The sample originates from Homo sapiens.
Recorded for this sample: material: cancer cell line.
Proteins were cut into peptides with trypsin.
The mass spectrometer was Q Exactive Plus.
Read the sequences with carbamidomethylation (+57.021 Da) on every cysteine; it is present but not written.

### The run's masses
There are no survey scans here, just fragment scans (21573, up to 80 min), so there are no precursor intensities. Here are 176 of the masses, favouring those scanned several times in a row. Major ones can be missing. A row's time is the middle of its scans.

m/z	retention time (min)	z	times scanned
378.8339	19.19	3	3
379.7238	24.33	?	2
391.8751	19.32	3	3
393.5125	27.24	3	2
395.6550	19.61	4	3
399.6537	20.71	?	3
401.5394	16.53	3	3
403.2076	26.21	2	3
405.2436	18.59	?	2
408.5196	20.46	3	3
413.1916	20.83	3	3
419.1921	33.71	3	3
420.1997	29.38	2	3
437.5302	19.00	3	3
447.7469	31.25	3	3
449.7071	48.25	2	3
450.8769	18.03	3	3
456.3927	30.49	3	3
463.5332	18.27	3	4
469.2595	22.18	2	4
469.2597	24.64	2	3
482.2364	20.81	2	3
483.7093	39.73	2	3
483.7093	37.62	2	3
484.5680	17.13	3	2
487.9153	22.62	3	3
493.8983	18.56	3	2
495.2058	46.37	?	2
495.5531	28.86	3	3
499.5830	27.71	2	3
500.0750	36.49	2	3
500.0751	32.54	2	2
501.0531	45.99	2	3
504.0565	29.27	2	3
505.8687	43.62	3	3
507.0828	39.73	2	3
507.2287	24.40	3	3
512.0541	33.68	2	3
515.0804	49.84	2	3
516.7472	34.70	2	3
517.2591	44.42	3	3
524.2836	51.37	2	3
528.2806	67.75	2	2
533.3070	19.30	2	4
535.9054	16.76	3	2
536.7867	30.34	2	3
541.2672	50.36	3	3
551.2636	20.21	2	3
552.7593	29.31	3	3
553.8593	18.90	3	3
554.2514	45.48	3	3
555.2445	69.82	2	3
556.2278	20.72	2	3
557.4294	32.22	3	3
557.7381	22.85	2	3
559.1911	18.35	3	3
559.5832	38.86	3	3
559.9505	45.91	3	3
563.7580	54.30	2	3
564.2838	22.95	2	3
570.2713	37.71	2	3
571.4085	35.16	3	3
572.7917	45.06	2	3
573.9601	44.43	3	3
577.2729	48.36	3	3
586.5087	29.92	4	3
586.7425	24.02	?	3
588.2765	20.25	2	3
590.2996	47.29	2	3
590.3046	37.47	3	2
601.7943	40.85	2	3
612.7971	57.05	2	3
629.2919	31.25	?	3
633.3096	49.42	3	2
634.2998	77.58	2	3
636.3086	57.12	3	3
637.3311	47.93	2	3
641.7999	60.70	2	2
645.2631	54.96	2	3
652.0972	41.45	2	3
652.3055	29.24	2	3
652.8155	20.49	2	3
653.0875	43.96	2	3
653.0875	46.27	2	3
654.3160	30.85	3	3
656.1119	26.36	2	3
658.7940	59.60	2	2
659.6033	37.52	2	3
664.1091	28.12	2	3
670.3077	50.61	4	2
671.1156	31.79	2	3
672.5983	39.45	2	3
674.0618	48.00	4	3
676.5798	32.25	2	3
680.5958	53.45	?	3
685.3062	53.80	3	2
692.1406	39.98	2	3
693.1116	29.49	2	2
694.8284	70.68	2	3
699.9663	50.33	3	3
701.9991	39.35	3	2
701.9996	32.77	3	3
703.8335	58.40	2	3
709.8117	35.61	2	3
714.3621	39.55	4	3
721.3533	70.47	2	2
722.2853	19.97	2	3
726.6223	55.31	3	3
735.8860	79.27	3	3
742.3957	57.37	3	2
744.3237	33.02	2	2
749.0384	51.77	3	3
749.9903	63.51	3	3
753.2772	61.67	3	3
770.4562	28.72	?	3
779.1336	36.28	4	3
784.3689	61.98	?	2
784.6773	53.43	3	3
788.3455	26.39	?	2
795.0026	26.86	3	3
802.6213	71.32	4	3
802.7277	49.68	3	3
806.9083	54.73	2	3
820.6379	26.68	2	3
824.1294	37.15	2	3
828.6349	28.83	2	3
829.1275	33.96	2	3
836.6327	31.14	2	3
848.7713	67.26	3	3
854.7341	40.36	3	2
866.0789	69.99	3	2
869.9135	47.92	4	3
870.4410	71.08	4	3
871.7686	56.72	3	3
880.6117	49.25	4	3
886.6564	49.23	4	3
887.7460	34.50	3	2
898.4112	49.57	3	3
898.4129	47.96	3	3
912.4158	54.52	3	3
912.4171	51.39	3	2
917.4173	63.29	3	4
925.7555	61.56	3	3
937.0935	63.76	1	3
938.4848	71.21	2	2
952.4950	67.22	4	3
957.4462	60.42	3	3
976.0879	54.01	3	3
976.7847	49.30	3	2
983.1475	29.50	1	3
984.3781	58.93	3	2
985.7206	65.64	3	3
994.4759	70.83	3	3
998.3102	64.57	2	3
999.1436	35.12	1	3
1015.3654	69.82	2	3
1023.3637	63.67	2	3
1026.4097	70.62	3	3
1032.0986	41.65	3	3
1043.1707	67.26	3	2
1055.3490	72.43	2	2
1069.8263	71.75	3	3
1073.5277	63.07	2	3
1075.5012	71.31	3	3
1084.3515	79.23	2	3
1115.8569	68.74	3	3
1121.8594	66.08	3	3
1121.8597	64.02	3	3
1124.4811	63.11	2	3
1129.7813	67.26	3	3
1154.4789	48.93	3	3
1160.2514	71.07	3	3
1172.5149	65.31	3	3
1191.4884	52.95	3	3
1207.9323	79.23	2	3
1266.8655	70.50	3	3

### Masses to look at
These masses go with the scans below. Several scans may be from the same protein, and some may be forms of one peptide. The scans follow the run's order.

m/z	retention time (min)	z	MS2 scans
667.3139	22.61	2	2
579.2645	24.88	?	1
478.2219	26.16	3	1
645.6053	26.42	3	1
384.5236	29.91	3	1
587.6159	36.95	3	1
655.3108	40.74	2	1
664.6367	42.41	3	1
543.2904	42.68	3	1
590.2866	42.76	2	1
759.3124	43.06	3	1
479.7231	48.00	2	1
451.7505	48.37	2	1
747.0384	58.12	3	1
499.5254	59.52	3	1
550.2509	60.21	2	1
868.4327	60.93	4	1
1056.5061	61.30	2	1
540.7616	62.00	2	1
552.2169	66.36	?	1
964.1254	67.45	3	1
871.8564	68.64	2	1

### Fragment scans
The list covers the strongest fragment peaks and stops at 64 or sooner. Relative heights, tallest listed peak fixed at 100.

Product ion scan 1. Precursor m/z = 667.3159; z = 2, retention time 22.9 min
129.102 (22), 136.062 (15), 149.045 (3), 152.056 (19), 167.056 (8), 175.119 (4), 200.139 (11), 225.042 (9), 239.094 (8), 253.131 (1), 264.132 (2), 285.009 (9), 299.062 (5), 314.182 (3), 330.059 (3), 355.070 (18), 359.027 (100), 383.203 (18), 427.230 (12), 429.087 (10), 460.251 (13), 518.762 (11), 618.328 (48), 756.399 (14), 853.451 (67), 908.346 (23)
Peak assignments: 175.12 -> y1 | 460.25 -> y4 | 756.40 -> y7 | 853.45 -> y8 | 427.23 -> y8++ | 200.14 -> b2 | 314.18 -> b3 | 518.76 -> y10-H3PO4++ | 383.20 -> b4-H3PO4 | 618.33 -> p-H3PO4++
Top hit: AKNS(ph)PPQAPSTR [very high, 99%]
From: Serine/threonine-protein kinase 11-interacting protein (STK11IP, Q8N1F8)

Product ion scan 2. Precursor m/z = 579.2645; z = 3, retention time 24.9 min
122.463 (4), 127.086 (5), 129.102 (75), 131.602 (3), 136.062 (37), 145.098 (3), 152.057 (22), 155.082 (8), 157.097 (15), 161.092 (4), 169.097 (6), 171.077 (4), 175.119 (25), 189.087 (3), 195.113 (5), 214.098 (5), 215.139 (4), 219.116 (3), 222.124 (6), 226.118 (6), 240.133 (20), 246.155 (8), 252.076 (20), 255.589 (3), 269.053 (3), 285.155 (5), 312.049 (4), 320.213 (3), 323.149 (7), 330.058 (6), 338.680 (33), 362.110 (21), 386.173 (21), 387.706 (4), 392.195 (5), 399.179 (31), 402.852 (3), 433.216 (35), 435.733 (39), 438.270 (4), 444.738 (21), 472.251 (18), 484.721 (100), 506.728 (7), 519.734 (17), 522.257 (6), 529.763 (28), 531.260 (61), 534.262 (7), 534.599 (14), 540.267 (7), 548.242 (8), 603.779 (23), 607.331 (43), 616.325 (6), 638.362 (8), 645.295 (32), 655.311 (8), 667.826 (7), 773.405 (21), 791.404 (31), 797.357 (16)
Peak assignments: 175.12 -> y1 | 195.11 -> y3++ | 797.36 -> y6 | 399.18 -> y6++ | 169.10 -> b2 | 240.13 -> b3 | 222.12 -> b3-H2O
Top hit: APAPAPPGT(ph)VT(ph)QVDVR [low, 45%] / GVQKPAGPS(ph)TSPDGNSR at M+1 [very low, 25%]
From: Epidermal growth factor receptor kinase substrate 8 (EPS8, Q12929), if the peptide is right

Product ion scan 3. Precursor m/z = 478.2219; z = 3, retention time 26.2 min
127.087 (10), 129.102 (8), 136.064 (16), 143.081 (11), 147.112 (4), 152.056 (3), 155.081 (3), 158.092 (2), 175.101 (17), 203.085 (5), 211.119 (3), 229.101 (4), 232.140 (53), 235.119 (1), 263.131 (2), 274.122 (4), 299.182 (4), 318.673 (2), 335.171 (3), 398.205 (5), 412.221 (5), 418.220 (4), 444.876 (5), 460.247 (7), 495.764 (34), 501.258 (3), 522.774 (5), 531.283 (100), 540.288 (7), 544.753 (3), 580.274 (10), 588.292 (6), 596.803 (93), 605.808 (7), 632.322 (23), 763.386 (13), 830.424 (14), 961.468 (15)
Peak assignments: nothing assigned
Top hit: unknown

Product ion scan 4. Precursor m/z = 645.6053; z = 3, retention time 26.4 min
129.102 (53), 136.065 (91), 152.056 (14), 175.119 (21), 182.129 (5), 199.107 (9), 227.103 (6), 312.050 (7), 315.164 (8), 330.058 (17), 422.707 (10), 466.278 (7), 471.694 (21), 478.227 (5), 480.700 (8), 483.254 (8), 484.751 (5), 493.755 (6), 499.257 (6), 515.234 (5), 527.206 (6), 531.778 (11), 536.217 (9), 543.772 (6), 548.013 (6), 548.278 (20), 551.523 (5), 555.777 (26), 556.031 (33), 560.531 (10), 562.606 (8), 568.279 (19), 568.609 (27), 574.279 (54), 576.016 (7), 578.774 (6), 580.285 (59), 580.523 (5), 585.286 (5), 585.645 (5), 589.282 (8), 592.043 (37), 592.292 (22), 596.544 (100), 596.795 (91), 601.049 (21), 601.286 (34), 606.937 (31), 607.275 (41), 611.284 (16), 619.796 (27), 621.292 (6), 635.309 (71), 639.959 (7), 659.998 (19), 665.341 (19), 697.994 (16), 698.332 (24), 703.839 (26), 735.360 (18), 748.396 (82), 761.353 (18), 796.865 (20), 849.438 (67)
Peak assignments: 175.12 -> y1 | 548.28 -> y5 | 635.31 -> y6 | 748.40 -> y7 | 849.44 -> y8 | 493.76 -> y9++ | 315.16 -> b3 | 484.75 -> y9-H2O++ | 585.29 -> y11-H3PO4++ | 182.13 -> b2-H2O | 483.25 -> b5-H3PO4
Top hit: KADS(ph)VSS(ph)NHTLSSNATR [low, 55%] / KADSVS(ph)S(ph)NHTLSSNATR [very low, 35%] / KADS(ph)VS(ph)SNHTLSSNATR [very low, 10%]
From: Neurotensin receptor type 1 (NTSR1, P30989)

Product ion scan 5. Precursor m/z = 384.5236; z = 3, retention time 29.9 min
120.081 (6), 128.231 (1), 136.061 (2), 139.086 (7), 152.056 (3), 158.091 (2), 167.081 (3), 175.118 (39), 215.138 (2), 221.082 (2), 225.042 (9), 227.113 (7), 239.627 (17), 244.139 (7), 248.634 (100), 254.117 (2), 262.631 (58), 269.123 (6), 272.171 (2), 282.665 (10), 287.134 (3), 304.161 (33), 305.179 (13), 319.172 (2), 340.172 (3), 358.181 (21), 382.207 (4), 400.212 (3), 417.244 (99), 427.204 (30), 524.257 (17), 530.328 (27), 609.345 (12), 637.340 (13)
Peak assignments: 175.12 -> y1 | 304.16 -> y2 | 417.24 -> y3 | 530.33 -> y4 | 244.14 -> b2 | 358.18 -> b3 | 158.09 -> y1-NH3 | 287.13 -> y2-NH3 | 227.11 -> b2-NH3 | 340.17 -> b3-H2O | 427.20 -> b4-H3PO4 | 524.26 -> b5-H3PO4 | 262.63 -> b5-H3PO4++ | 637.34 -> b6-H3PO4 | 319.17 -> b6-H3PO4++
Top hit: SRNS(ph)PLLER [very high, 99%]
From: Serine/threonine-protein kinase MARK2 (MARK2, Q7KZI7)

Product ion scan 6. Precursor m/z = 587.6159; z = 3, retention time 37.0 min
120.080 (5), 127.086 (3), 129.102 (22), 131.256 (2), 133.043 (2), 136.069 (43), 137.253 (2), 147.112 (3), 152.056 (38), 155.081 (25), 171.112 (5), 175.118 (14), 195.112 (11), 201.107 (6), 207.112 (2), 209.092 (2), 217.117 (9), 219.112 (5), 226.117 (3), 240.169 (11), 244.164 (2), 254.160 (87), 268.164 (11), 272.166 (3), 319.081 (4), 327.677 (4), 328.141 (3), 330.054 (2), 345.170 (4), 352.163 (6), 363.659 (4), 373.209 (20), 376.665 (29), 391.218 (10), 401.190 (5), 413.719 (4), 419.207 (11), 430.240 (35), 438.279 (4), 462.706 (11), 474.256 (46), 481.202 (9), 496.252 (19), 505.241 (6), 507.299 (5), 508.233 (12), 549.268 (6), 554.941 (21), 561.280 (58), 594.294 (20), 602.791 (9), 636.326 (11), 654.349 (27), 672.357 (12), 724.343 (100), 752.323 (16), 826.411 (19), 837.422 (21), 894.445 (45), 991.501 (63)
Peak assignments: 217.12 -> y2 | 430.24 -> y4 | 561.28 -> y5 | 724.34 -> y6 | 837.42 -> y7 | 894.45 -> y8 | 991.50 -> y9 | 496.25 -> y9++ | 254.16 -> b2 | 391.22 -> b3 | 462.71 -> b8++ | 207.11 -> y4-NH3++ | 373.21 -> b3-H2O | 474.26 -> b4-H3PO4 | 672.36 -> b6-H3PO4 | 752.32 -> b6-H2O | 376.67 -> b6-H2O++ | 413.72 -> b8-H3PO4++ | 127.09 -> internal-PG-CO | 155.08 -> internal-PG | 171.11 -> internal-GI | 268.16 -> internal-PGI | 319.08 -> internal-HT(ph) | 345.17 -> internal-MGR | 508.23 -> internal-YMGR
Top hit: RPHT(ph)PTPGIYMGRPT [very high, 98%]
From: Transformer-2 protein homolog beta (TRA2B, P62995)

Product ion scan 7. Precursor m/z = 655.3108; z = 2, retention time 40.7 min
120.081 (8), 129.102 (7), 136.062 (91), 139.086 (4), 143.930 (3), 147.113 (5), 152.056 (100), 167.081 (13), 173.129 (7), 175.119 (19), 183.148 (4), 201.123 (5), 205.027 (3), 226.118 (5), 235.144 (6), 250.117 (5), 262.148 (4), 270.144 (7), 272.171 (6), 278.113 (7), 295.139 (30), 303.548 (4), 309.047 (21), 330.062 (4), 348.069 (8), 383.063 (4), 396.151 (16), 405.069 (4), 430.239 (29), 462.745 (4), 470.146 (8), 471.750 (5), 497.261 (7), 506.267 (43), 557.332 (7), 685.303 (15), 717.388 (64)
Peak assignments: 175.12 -> y1 | 262.15 -> y2 | 430.24 -> y4 | 717.39 -> y7 | 471.75 -> y9++ | 201.12 -> b2 | 462.75 -> y9-H2O++ | 506.27 -> y10-H3PO4++ | 270.14 -> b3-H3PO4 | 173.13 -> a2
Top hit: SLS(ph)PQSSLPASR [very high, 99%]
From: PDZ and LIM domain protein 2 (PDLIM2, Q96JY6)

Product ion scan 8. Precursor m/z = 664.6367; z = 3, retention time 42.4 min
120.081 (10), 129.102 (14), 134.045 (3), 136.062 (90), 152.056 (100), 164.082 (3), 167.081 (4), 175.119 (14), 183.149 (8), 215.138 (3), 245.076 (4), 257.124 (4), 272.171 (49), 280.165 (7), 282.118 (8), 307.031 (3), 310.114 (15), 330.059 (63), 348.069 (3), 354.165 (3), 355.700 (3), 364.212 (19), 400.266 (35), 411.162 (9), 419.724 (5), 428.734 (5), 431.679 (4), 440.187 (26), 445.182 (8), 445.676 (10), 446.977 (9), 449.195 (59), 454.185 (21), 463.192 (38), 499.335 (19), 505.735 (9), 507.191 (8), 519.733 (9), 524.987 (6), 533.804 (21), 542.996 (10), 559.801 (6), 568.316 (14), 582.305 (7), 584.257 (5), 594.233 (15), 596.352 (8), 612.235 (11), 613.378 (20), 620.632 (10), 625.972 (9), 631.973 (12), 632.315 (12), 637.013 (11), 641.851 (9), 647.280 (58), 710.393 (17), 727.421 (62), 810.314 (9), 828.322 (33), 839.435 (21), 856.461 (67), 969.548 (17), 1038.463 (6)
Peak assignments: nothing assigned
Top hit: unknown

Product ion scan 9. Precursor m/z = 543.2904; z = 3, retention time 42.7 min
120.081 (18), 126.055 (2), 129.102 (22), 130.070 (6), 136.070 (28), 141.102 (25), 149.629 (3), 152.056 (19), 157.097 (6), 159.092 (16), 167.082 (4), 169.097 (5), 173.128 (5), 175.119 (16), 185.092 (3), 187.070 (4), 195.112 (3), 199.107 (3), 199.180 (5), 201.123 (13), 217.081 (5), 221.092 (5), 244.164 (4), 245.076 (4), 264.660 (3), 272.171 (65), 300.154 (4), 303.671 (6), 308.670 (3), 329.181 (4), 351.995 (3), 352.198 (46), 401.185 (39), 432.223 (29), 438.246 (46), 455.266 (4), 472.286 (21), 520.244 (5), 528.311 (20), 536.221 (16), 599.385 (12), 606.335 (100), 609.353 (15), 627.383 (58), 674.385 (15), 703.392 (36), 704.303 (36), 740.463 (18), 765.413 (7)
Peak assignments: 175.12 -> y1 | 272.17 -> y2 | 536.22 -> y4 | 704.30 -> y6 | 401.19 -> y7++ | 528.31 -> b5 | 264.66 -> b5++ | 627.38 -> b6 | 740.46 -> b7 | 438.25 -> y4-H3PO4 | 606.34 -> y6-H3PO4 | 303.67 -> y6-H3PO4++ | 703.39 -> y7-H3PO4 | 352.20 -> y7-H3PO4++ | 599.39 -> a6 | 141.10 -> internal-PA-CO | 157.10 -> internal-SP-CO | 167.08 -> internal-SP-H2O | 169.10 -> internal-PA | 173.13 -> internal-SL-CO | 185.09 -> internal-SP | 195.11 -> internal-PP | 201.12 -> internal-SL | 329.18 -> internal-QSL
Top hit: KAQSLVISPPAPS(ph)PR [very high, 99%]
From: Proliferation marker protein Ki-67 (MKI67, P46013)

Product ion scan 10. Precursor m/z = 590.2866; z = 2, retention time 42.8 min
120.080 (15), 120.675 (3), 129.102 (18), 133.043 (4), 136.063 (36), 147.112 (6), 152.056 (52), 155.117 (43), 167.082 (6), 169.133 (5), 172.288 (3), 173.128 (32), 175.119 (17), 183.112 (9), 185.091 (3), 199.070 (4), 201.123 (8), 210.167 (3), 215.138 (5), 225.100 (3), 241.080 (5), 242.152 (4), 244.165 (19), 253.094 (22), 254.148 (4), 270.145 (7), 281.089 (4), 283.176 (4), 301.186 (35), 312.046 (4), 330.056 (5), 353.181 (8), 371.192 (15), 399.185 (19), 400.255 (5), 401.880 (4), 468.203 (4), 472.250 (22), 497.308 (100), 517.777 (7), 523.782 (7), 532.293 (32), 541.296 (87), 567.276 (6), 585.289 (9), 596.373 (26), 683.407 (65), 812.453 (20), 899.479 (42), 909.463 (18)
Peak assignments: 147.11 -> y1 | 244.17 -> y2 | 301.19 -> y3 | 400.26 -> y4 | 497.31 -> y5 | 596.37 -> y6 | 683.41 -> y7 | 812.45 -> y8 | 899.48 -> y9 | 281.09 -> b2 | 129.10 -> y1-H2O | 283.18 -> y3-H2O | 183.11 -> b2-H3PO4 | 270.15 -> b3-H3PO4 | 399.19 -> b4-H3PO4 | 585.29 -> b6-H3PO4 | 253.09 -> a2 | 541.30 -> p-H3PO4++ | 173.13 -> internal-IS-CO | 201.12 -> internal-IS | 254.15 -> internal-PVG
Top hit: S(ph)ISESVPVGPK [very high, 99%]
From: Ubiquitin carboxyl-terminal hydrolase 5 (USP5, P45974)

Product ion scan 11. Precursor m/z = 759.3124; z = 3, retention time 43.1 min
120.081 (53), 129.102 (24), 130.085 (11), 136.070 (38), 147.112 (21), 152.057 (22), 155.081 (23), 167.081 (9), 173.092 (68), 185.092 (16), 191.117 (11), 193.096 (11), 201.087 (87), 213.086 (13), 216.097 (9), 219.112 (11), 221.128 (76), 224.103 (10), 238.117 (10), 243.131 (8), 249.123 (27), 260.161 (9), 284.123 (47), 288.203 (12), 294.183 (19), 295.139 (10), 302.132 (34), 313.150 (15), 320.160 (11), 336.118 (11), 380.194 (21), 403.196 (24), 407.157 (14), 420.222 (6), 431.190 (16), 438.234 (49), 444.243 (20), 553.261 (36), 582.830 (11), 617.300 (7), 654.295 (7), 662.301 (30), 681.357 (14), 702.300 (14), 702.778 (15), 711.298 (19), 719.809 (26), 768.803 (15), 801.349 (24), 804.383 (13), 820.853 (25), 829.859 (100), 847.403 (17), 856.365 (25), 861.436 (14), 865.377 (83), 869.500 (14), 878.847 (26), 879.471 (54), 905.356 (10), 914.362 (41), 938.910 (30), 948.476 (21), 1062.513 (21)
Peak assignments: 147.11 -> y1 | 294.18 -> y2 | 438.23 -> y4 | 553.26 -> y5 | 681.36 -> y6 | 711.30 -> y12++ | 768.80 -> y13++ | 878.85 -> y15++ | 914.36 -> y16++ | 201.09 -> b2 | 302.13 -> b3 | 129.10 -> y1-H2O | 130.09 -> y1-NH3 | 420.22 -> y4-H2O | 948.48 -> y9-H3PO4 | 1062.51 -> y10-H3PO4 | 662.30 -> y12-H3PO4++ | 702.78 -> y12-NH3++ | 719.81 -> y13-H3PO4++ | 801.35 -> y14-H3PO4++ | 829.86 -> y15-H3PO4++ | 865.38 -> y16-H3PO4++ | 905.36 -> y16-H2O++ | 938.91 -> y17-H3PO4++ | 284.12 -> b3-H2O | 431.19 -> b4-H2O | 173.09 -> a2 | 167.08 -> internal-SP-H2O | 185.09 -> internal-SP | 191.12 -> internal-FA-CO | 216.10 -> internal-TN | 219.11 -> internal-FA | 221.13 -> internal-TF-CO | 249.12 -> internal-TF | 320.16 -> internal-TFA | 336.12 -> internal-GYD | 407.16 -> internal-AGYD | 120.08 -> immonium F
Top hit: AETFAGYDCTNSPT(ph)KN(deam)GSFK [moderate, 65%]
From: Rho guanine nucleotide exchange factor 18 (ARHGEF18, Q6ZSZ5), if the peptide is right

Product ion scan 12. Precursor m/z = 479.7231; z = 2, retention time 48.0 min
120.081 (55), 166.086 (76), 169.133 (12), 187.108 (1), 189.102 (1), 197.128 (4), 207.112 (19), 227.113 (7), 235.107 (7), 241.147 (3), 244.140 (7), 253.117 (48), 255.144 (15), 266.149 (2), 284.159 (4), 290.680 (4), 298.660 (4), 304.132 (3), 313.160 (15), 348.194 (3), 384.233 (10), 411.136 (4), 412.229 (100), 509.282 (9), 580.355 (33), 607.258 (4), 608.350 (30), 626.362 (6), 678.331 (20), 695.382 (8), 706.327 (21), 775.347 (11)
Peak assignments: 166.09 -> y1 | 253.12 -> y2 | 244.14 -> b2 | 411.14 -> b3 | 607.26 -> b5 | 304.13 -> b5++ | 706.33 -> b6 | 235.11 -> y2-H2O | 227.11 -> b2-NH3 | 313.16 -> b3-H3PO4 | 412.23 -> b4-H3PO4 | 509.28 -> b5-H3PO4 | 255.14 -> b5-H3PO4++ | 608.35 -> b6-H3PO4 | 695.38 -> b7-H3PO4 | 775.35 -> b7-H2O | 348.19 -> b7-H3PO4++ | 678.33 -> a6 | 169.13 -> internal-VP-CO | 187.11 -> internal-VS | 197.13 -> internal-VP | 266.15 -> internal-PVS-H2O | 284.16 -> internal-PVS | 120.08 -> immonium F
Top hit: SRS(ph)VPVSF [high, 95%]
From: Rho guanine nucleotide exchange factor 18 (ARHGEF18, Q6ZSZ5)

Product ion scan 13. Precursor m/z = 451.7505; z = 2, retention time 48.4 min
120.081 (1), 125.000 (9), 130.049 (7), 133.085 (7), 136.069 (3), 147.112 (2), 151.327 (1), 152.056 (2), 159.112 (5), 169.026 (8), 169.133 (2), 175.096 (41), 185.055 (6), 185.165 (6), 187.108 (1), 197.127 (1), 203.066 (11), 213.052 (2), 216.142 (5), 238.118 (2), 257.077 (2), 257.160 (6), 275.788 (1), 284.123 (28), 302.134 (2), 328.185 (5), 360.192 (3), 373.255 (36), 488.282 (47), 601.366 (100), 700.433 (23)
Peak assignments: 147.11 -> y1 | 601.37 -> y5 | 700.43 -> y6 | 203.07 -> b2 | 302.13 -> b3 | 185.06 -> b2-H2O | 284.12 -> b3-H2O
Top hit: SDVQNLVK [moderate, 80%]
From: Cilia- and flagella-associated protein 206 (CFAP206, Q8IYR0), if the peptide is right

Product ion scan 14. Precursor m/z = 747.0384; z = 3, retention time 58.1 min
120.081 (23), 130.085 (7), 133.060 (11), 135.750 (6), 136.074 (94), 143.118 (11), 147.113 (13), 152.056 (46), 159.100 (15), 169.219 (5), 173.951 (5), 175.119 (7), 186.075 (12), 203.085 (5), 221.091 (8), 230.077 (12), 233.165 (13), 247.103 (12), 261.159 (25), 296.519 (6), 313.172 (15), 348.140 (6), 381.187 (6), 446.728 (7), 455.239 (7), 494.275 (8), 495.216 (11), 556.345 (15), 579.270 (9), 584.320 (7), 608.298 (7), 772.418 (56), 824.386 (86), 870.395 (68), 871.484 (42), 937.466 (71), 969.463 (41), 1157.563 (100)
Peak assignments: 147.11 -> y1 | 870.40 -> y7 | 969.46 -> y8 | 381.19 -> b4 | 494.28 -> b5 | 824.39 -> b9 | 937.47 -> b10 | 1157.56 -> b12 | 130.09 -> y1-NH3 | 556.35 -> y5-H3PO4 | 772.42 -> y7-H3PO4 | 871.48 -> y8-H3PO4 | 221.09 -> internal-YG | 230.08 -> internal-GGD | 136.07 -> immonium Y
Top hit: VGSHITGGDIYGIVSENS(ph)LIK [high, 90%]
From: V-type proton ATPase catalytic subunit A (ATP6V1A, P38606)

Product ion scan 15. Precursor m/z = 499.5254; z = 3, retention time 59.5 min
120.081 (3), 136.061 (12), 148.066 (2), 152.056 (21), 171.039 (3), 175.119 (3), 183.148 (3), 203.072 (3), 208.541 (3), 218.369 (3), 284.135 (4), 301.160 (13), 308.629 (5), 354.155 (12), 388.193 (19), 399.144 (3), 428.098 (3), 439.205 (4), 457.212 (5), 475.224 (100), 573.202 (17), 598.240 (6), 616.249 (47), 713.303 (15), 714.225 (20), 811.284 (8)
Peak assignments: 175.12 -> y1 | 399.14 -> y3 | 573.20 -> y5 | 714.23 -> b5 | 811.28 -> b6 | 301.16 -> y3-H3PO4 | 388.19 -> y4-H3PO4 | 475.22 -> y5-H3PO4 | 354.16 -> b3-H3PO4 | 616.25 -> b5-H3PO4 | 308.63 -> b5-H3PO4++ | 713.30 -> b6-H3PO4 | 457.21 -> b8-H3PO4++ | 120.08 -> immonium F
Top hit: S(ph)FHFDPLSSGS(ph)R [high, 95%]
From: Palmitoyltransferase ZDHHC5 (ZDHHC5, Q9C0B5)

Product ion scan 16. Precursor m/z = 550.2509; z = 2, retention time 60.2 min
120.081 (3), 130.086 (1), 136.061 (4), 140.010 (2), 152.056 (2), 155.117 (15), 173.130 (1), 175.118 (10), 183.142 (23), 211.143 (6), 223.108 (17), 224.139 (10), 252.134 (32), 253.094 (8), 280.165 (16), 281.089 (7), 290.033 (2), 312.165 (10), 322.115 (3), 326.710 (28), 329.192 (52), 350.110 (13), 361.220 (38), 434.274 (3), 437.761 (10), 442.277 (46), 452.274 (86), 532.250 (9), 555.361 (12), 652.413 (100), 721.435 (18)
Peak assignments: 175.12 -> y1 | 329.19 -> y3 | 442.28 -> y4 | 555.36 -> y5 | 652.41 -> y6 | 326.71 -> y6++ | 281.09 -> b2 | 312.17 -> y3-NH3 | 721.44 -> y7-H3PO4 | 361.22 -> y7-H3PO4++ | 350.11 -> b3-H3PO4 | 140.01 -> a1 | 253.09 -> a2 | 211.14 -> internal-PI
Top hit: S(ph)LS(ph)PILPGR [very high, 99%]
From: Rho guanine nucleotide exchange factor 18 (ARHGEF18, Q6ZSZ5)

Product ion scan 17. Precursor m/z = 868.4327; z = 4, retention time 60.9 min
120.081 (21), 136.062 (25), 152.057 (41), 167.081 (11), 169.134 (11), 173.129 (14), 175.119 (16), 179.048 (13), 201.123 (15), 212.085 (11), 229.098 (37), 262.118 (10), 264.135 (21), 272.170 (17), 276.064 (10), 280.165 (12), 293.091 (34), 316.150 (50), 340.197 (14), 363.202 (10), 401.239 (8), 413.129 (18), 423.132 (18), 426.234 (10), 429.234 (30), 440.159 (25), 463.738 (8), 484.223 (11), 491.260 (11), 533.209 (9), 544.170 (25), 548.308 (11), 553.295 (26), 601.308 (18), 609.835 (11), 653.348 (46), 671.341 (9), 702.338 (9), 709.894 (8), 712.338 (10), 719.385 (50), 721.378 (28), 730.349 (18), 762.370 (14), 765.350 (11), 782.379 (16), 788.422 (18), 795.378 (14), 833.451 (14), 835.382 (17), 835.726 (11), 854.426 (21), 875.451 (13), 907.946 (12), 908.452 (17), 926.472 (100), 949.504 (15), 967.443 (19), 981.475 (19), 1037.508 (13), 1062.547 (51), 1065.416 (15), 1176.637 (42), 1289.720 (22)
Peak assignments: 340.20 -> y3 | 601.31 -> y5 | 730.35 -> y6 | 926.47 -> y8 | 463.74 -> y8++ | 854.43 -> y15++ | 712.34 -> y6-H2O | 908.45 -> y8-H2O | 1037.51 -> y9-NH3 | 167.08 -> b2-H3PO4 | 264.14 -> b3-H3PO4 | 363.20 -> b4-H3PO4 | 491.26 -> b5-H3PO4 | 702.34 -> b13-H2O++ | 833.45 -> b17-H3PO4++ | 401.24 -> internal-VTIS | 426.23 -> internal-PSLQ | 120.08 -> immonium F
Top hit: S(ph)PPVQPHTPVTISLGTAPSLQNNQPVEFNHAI [high, 85%]
From: Paired amphipathic helix protein Sin3a (SIN3A, Q96ST3)

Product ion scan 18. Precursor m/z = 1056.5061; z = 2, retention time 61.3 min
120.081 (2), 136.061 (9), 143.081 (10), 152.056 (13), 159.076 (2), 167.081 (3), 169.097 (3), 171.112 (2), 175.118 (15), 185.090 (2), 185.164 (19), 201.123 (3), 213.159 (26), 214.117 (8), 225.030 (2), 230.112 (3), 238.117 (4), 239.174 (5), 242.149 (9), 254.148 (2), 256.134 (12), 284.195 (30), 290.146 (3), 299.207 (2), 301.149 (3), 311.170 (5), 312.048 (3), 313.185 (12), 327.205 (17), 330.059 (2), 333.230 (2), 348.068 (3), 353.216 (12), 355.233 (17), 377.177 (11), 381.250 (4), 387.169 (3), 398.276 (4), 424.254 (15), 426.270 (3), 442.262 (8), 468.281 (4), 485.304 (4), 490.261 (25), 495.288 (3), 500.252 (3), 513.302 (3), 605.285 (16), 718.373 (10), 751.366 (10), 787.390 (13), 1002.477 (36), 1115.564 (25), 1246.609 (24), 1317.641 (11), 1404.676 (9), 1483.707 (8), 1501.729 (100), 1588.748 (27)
Peak assignments: 175.12 -> y1 | 290.15 -> y2 | 377.18 -> y3 | 490.26 -> y4 | 605.29 -> y5 | 718.37 -> y6 | 213.16 -> b2 | 284.20 -> b3 | 355.23 -> b4 | 426.27 -> b5 | 513.30 -> b6 | 787.39 -> y7-H3PO4 | 1002.48 -> y9-H3PO4 | 1115.56 -> y10-H3PO4 | 1246.61 -> y11-H3PO4 | 1317.64 -> y12-H3PO4 | 1404.68 -> y13-H3PO4 | 1501.73 -> y14-H3PO4 | 751.37 -> y14-H3PO4++ | 1588.75 -> y15-H3PO4 | 495.29 -> b6-H2O | 185.16 -> a2 | 398.28 -> a5 | 485.30 -> a6 | 143.08 -> internal-AA | 159.08 -> internal-AS | 167.08 -> internal-SP-H2O | 171.11 -> internal-VA | 185.09 -> internal-SP | 201.12 -> internal-LS | 214.12 -> internal-AAA | 230.11 -> internal-AAS | 242.15 -> internal-VAA | 301.15 -> internal-AAAS | 313.19 -> internal-VAAA | 387.17 -> internal-PSAM | 500.25 -> internal-PSAML
Top hit: LVAAASPSAMLSQS(ph)LDLSDR [high, 90%] / LVAAASPSAMLS(ph)QSLDLSDR [very low, 5%]
From: Unconventional myosin-IXb (MYO9B, Q13459)

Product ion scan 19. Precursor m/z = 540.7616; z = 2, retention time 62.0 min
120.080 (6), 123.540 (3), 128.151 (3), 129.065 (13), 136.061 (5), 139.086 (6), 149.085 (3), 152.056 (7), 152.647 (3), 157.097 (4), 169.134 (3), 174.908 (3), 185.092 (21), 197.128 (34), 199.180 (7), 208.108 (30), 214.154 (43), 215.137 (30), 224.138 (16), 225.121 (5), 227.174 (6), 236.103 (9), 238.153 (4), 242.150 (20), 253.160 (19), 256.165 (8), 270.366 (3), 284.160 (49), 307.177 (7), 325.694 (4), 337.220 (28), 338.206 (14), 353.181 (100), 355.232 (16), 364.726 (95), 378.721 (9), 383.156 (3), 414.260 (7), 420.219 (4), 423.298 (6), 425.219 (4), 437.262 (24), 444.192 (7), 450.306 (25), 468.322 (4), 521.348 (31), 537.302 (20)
Peak assignments: 215.14 -> y2 | 242.15 -> b2 | 355.23 -> b3 | 468.32 -> b4 | 197.13 -> y2-H2O | 284.16 -> y3-H3PO4 | 444.19 -> y4-H3PO4 | 224.14 -> b2-H2O | 225.12 -> b2-NH3 | 337.22 -> b3-H2O | 338.21 -> b3-NH3 | 450.31 -> b4-H2O | 521.35 -> b5-H2O | 214.15 -> a2
Top hit: QILIACS(ph)PV [very high, 99%]
From: Deoxynucleotidyltransferase terminal-interacting protein 2 (DNTTIP2, Q5QJE6)

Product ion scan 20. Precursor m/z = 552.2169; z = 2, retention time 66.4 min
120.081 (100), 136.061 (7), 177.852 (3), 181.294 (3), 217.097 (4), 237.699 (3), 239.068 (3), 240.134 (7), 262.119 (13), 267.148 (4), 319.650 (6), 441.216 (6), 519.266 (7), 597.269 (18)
Peak assignments: 441.22 -> y3 | 262.12 -> b3 | 597.27 -> y5-H3PO4 | 120.08 -> immonium F
Top hit: GGFFSS(ph)FM(ox)K [low, 50%] / GGFFS(ph)SFM(ox)K [low, 40%]
From: Tyrosine-protein kinase ABL2 (ABL2, P42684)

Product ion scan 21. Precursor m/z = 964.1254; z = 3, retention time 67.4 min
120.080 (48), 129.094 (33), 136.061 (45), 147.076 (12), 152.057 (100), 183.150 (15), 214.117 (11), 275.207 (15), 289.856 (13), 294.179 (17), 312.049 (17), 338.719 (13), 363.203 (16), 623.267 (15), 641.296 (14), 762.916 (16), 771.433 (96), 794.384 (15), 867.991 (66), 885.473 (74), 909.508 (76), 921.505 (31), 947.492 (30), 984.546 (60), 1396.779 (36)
Peak assignments: 275.21 -> y2 | 771.43 -> y7 | 885.47 -> y8 | 984.55 -> y9 | 1396.78 -> y13 | 762.92 -> y14++ | 867.99 -> y16++ | 909.51 -> y17-H3PO4++ | 147.08 -> a2 | 214.12 -> internal-VN | 120.08 -> immonium F
Top hit: SSGTAS(ph)SVAFT(ph)PLQGLEIVNPQAAEKK [very low, 20%] / SS(ph)GTASSVAFT(ph)PLQGLEIVNPQAAEKK [very low, 20%] / S(ph)SGTASSVAFT(ph)PLQGLEIVNPQAAEKK [very low, 15%] / SSGTASS(ph)VAFT(ph)PLQGLEIVNPQAAEKK [very low, 15%]
From: U4/U6 small nuclear ribonucleoprotein Prp31 (PRPF31, Q8WWY3), if the peptide is right

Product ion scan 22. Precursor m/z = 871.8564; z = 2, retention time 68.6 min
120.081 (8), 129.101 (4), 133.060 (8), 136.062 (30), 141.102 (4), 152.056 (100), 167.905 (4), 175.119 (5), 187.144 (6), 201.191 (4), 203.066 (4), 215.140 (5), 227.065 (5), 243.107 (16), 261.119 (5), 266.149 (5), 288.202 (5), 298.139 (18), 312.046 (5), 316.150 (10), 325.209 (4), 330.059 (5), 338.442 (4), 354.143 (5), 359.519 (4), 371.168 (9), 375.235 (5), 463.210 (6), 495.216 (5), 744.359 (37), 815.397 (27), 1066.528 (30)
Peak assignments: 175.12 -> y1 | 375.24 -> y3 | 203.07 -> b2 | 316.15 -> b3 | 744.36 -> y7-H3PO4 | 815.40 -> y8-H3PO4 | 298.14 -> b3-H2O | 120.08 -> immonium F
Top hit: DSLFSS(ph)LAGS(ph)QDLSR [low, 45%] / DSLFS(ph)SLAGS(ph)QDLSR [low, 45%]
From: Rho guanine nucleotide exchange factor 18 (ARHGEF18, Q6ZSZ5)

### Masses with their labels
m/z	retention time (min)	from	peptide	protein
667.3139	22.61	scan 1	AKNS(ph)PPQAPSTR	STK11IP
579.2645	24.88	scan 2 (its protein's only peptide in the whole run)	APAPAPPGT(ph)VT(ph)QVDVR (only a guess)	EPS8, if the peptide is right (rests on one peptide)
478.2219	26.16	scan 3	not assigned	-
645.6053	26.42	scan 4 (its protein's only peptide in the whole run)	KADS(ph)VSS(ph)NHTLSSNATR (site uncertain)	NTSR1 (rests on one peptide)
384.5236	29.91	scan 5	SRNS(ph)PLLER	MARK2
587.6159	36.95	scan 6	RPHT(ph)PTPGIYMGRPT	TRA2B
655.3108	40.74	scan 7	SLS(ph)PQSSLPASR	PDLIM2
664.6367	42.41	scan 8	not assigned	-
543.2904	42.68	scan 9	KAQSLVISPPAPS(ph)PR	MKI67
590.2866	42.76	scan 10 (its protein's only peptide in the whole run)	S(ph)ISESVPVGPK	USP5 (rests on one peptide)
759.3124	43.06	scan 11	AETFAGYDCTNSPT(ph)KN(deam)GSFK (uncertain)	ARHGEF18, if the peptide is right
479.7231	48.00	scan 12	SRS(ph)VPVSF	ARHGEF18
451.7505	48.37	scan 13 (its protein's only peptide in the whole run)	SDVQNLVK (uncertain)	CFAP206, if the peptide is right (rests on one peptide)
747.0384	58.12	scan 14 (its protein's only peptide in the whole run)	VGSHITGGDIYGIVSENS(ph)LIK	ATP6V1A (rests on one peptide)
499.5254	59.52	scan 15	S(ph)FHFDPLSSGS(ph)R	ZDHHC5
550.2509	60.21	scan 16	S(ph)LS(ph)PILPGR	ARHGEF18
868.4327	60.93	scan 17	S(ph)PPVQPHTPVTISLGTAPSLQNNQPVEFNHAI	SIN3A
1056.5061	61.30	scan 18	LVAAASPSAMLSQS(ph)LDLSDR (site uncertain)	MYO9B
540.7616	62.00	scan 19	QILIACS(ph)PV	DNTTIP2
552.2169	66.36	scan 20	GGFFSS(ph)FM(ox)K (site uncertain)	ABL2
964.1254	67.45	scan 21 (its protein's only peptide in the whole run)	SSGTAS(ph)SVAFT(ph)PLQGLEIVNPQAAEKK (only a guess)	PRPF31, if the peptide is right (rests on one peptide)
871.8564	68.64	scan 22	DSLFSS(ph)LAGS(ph)QDLSR (site uncertain)	ARHGEF18

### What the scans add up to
- Scans 12, 16 and 22: 3 peptides of Rho guanine nucleotide exchange factor 18 (ARHGEF18, Q6ZSZ5). These scans cover residues 62-76, 153-160 and 1289-1297 of its 1361 residues. Scan 11 may belong here too.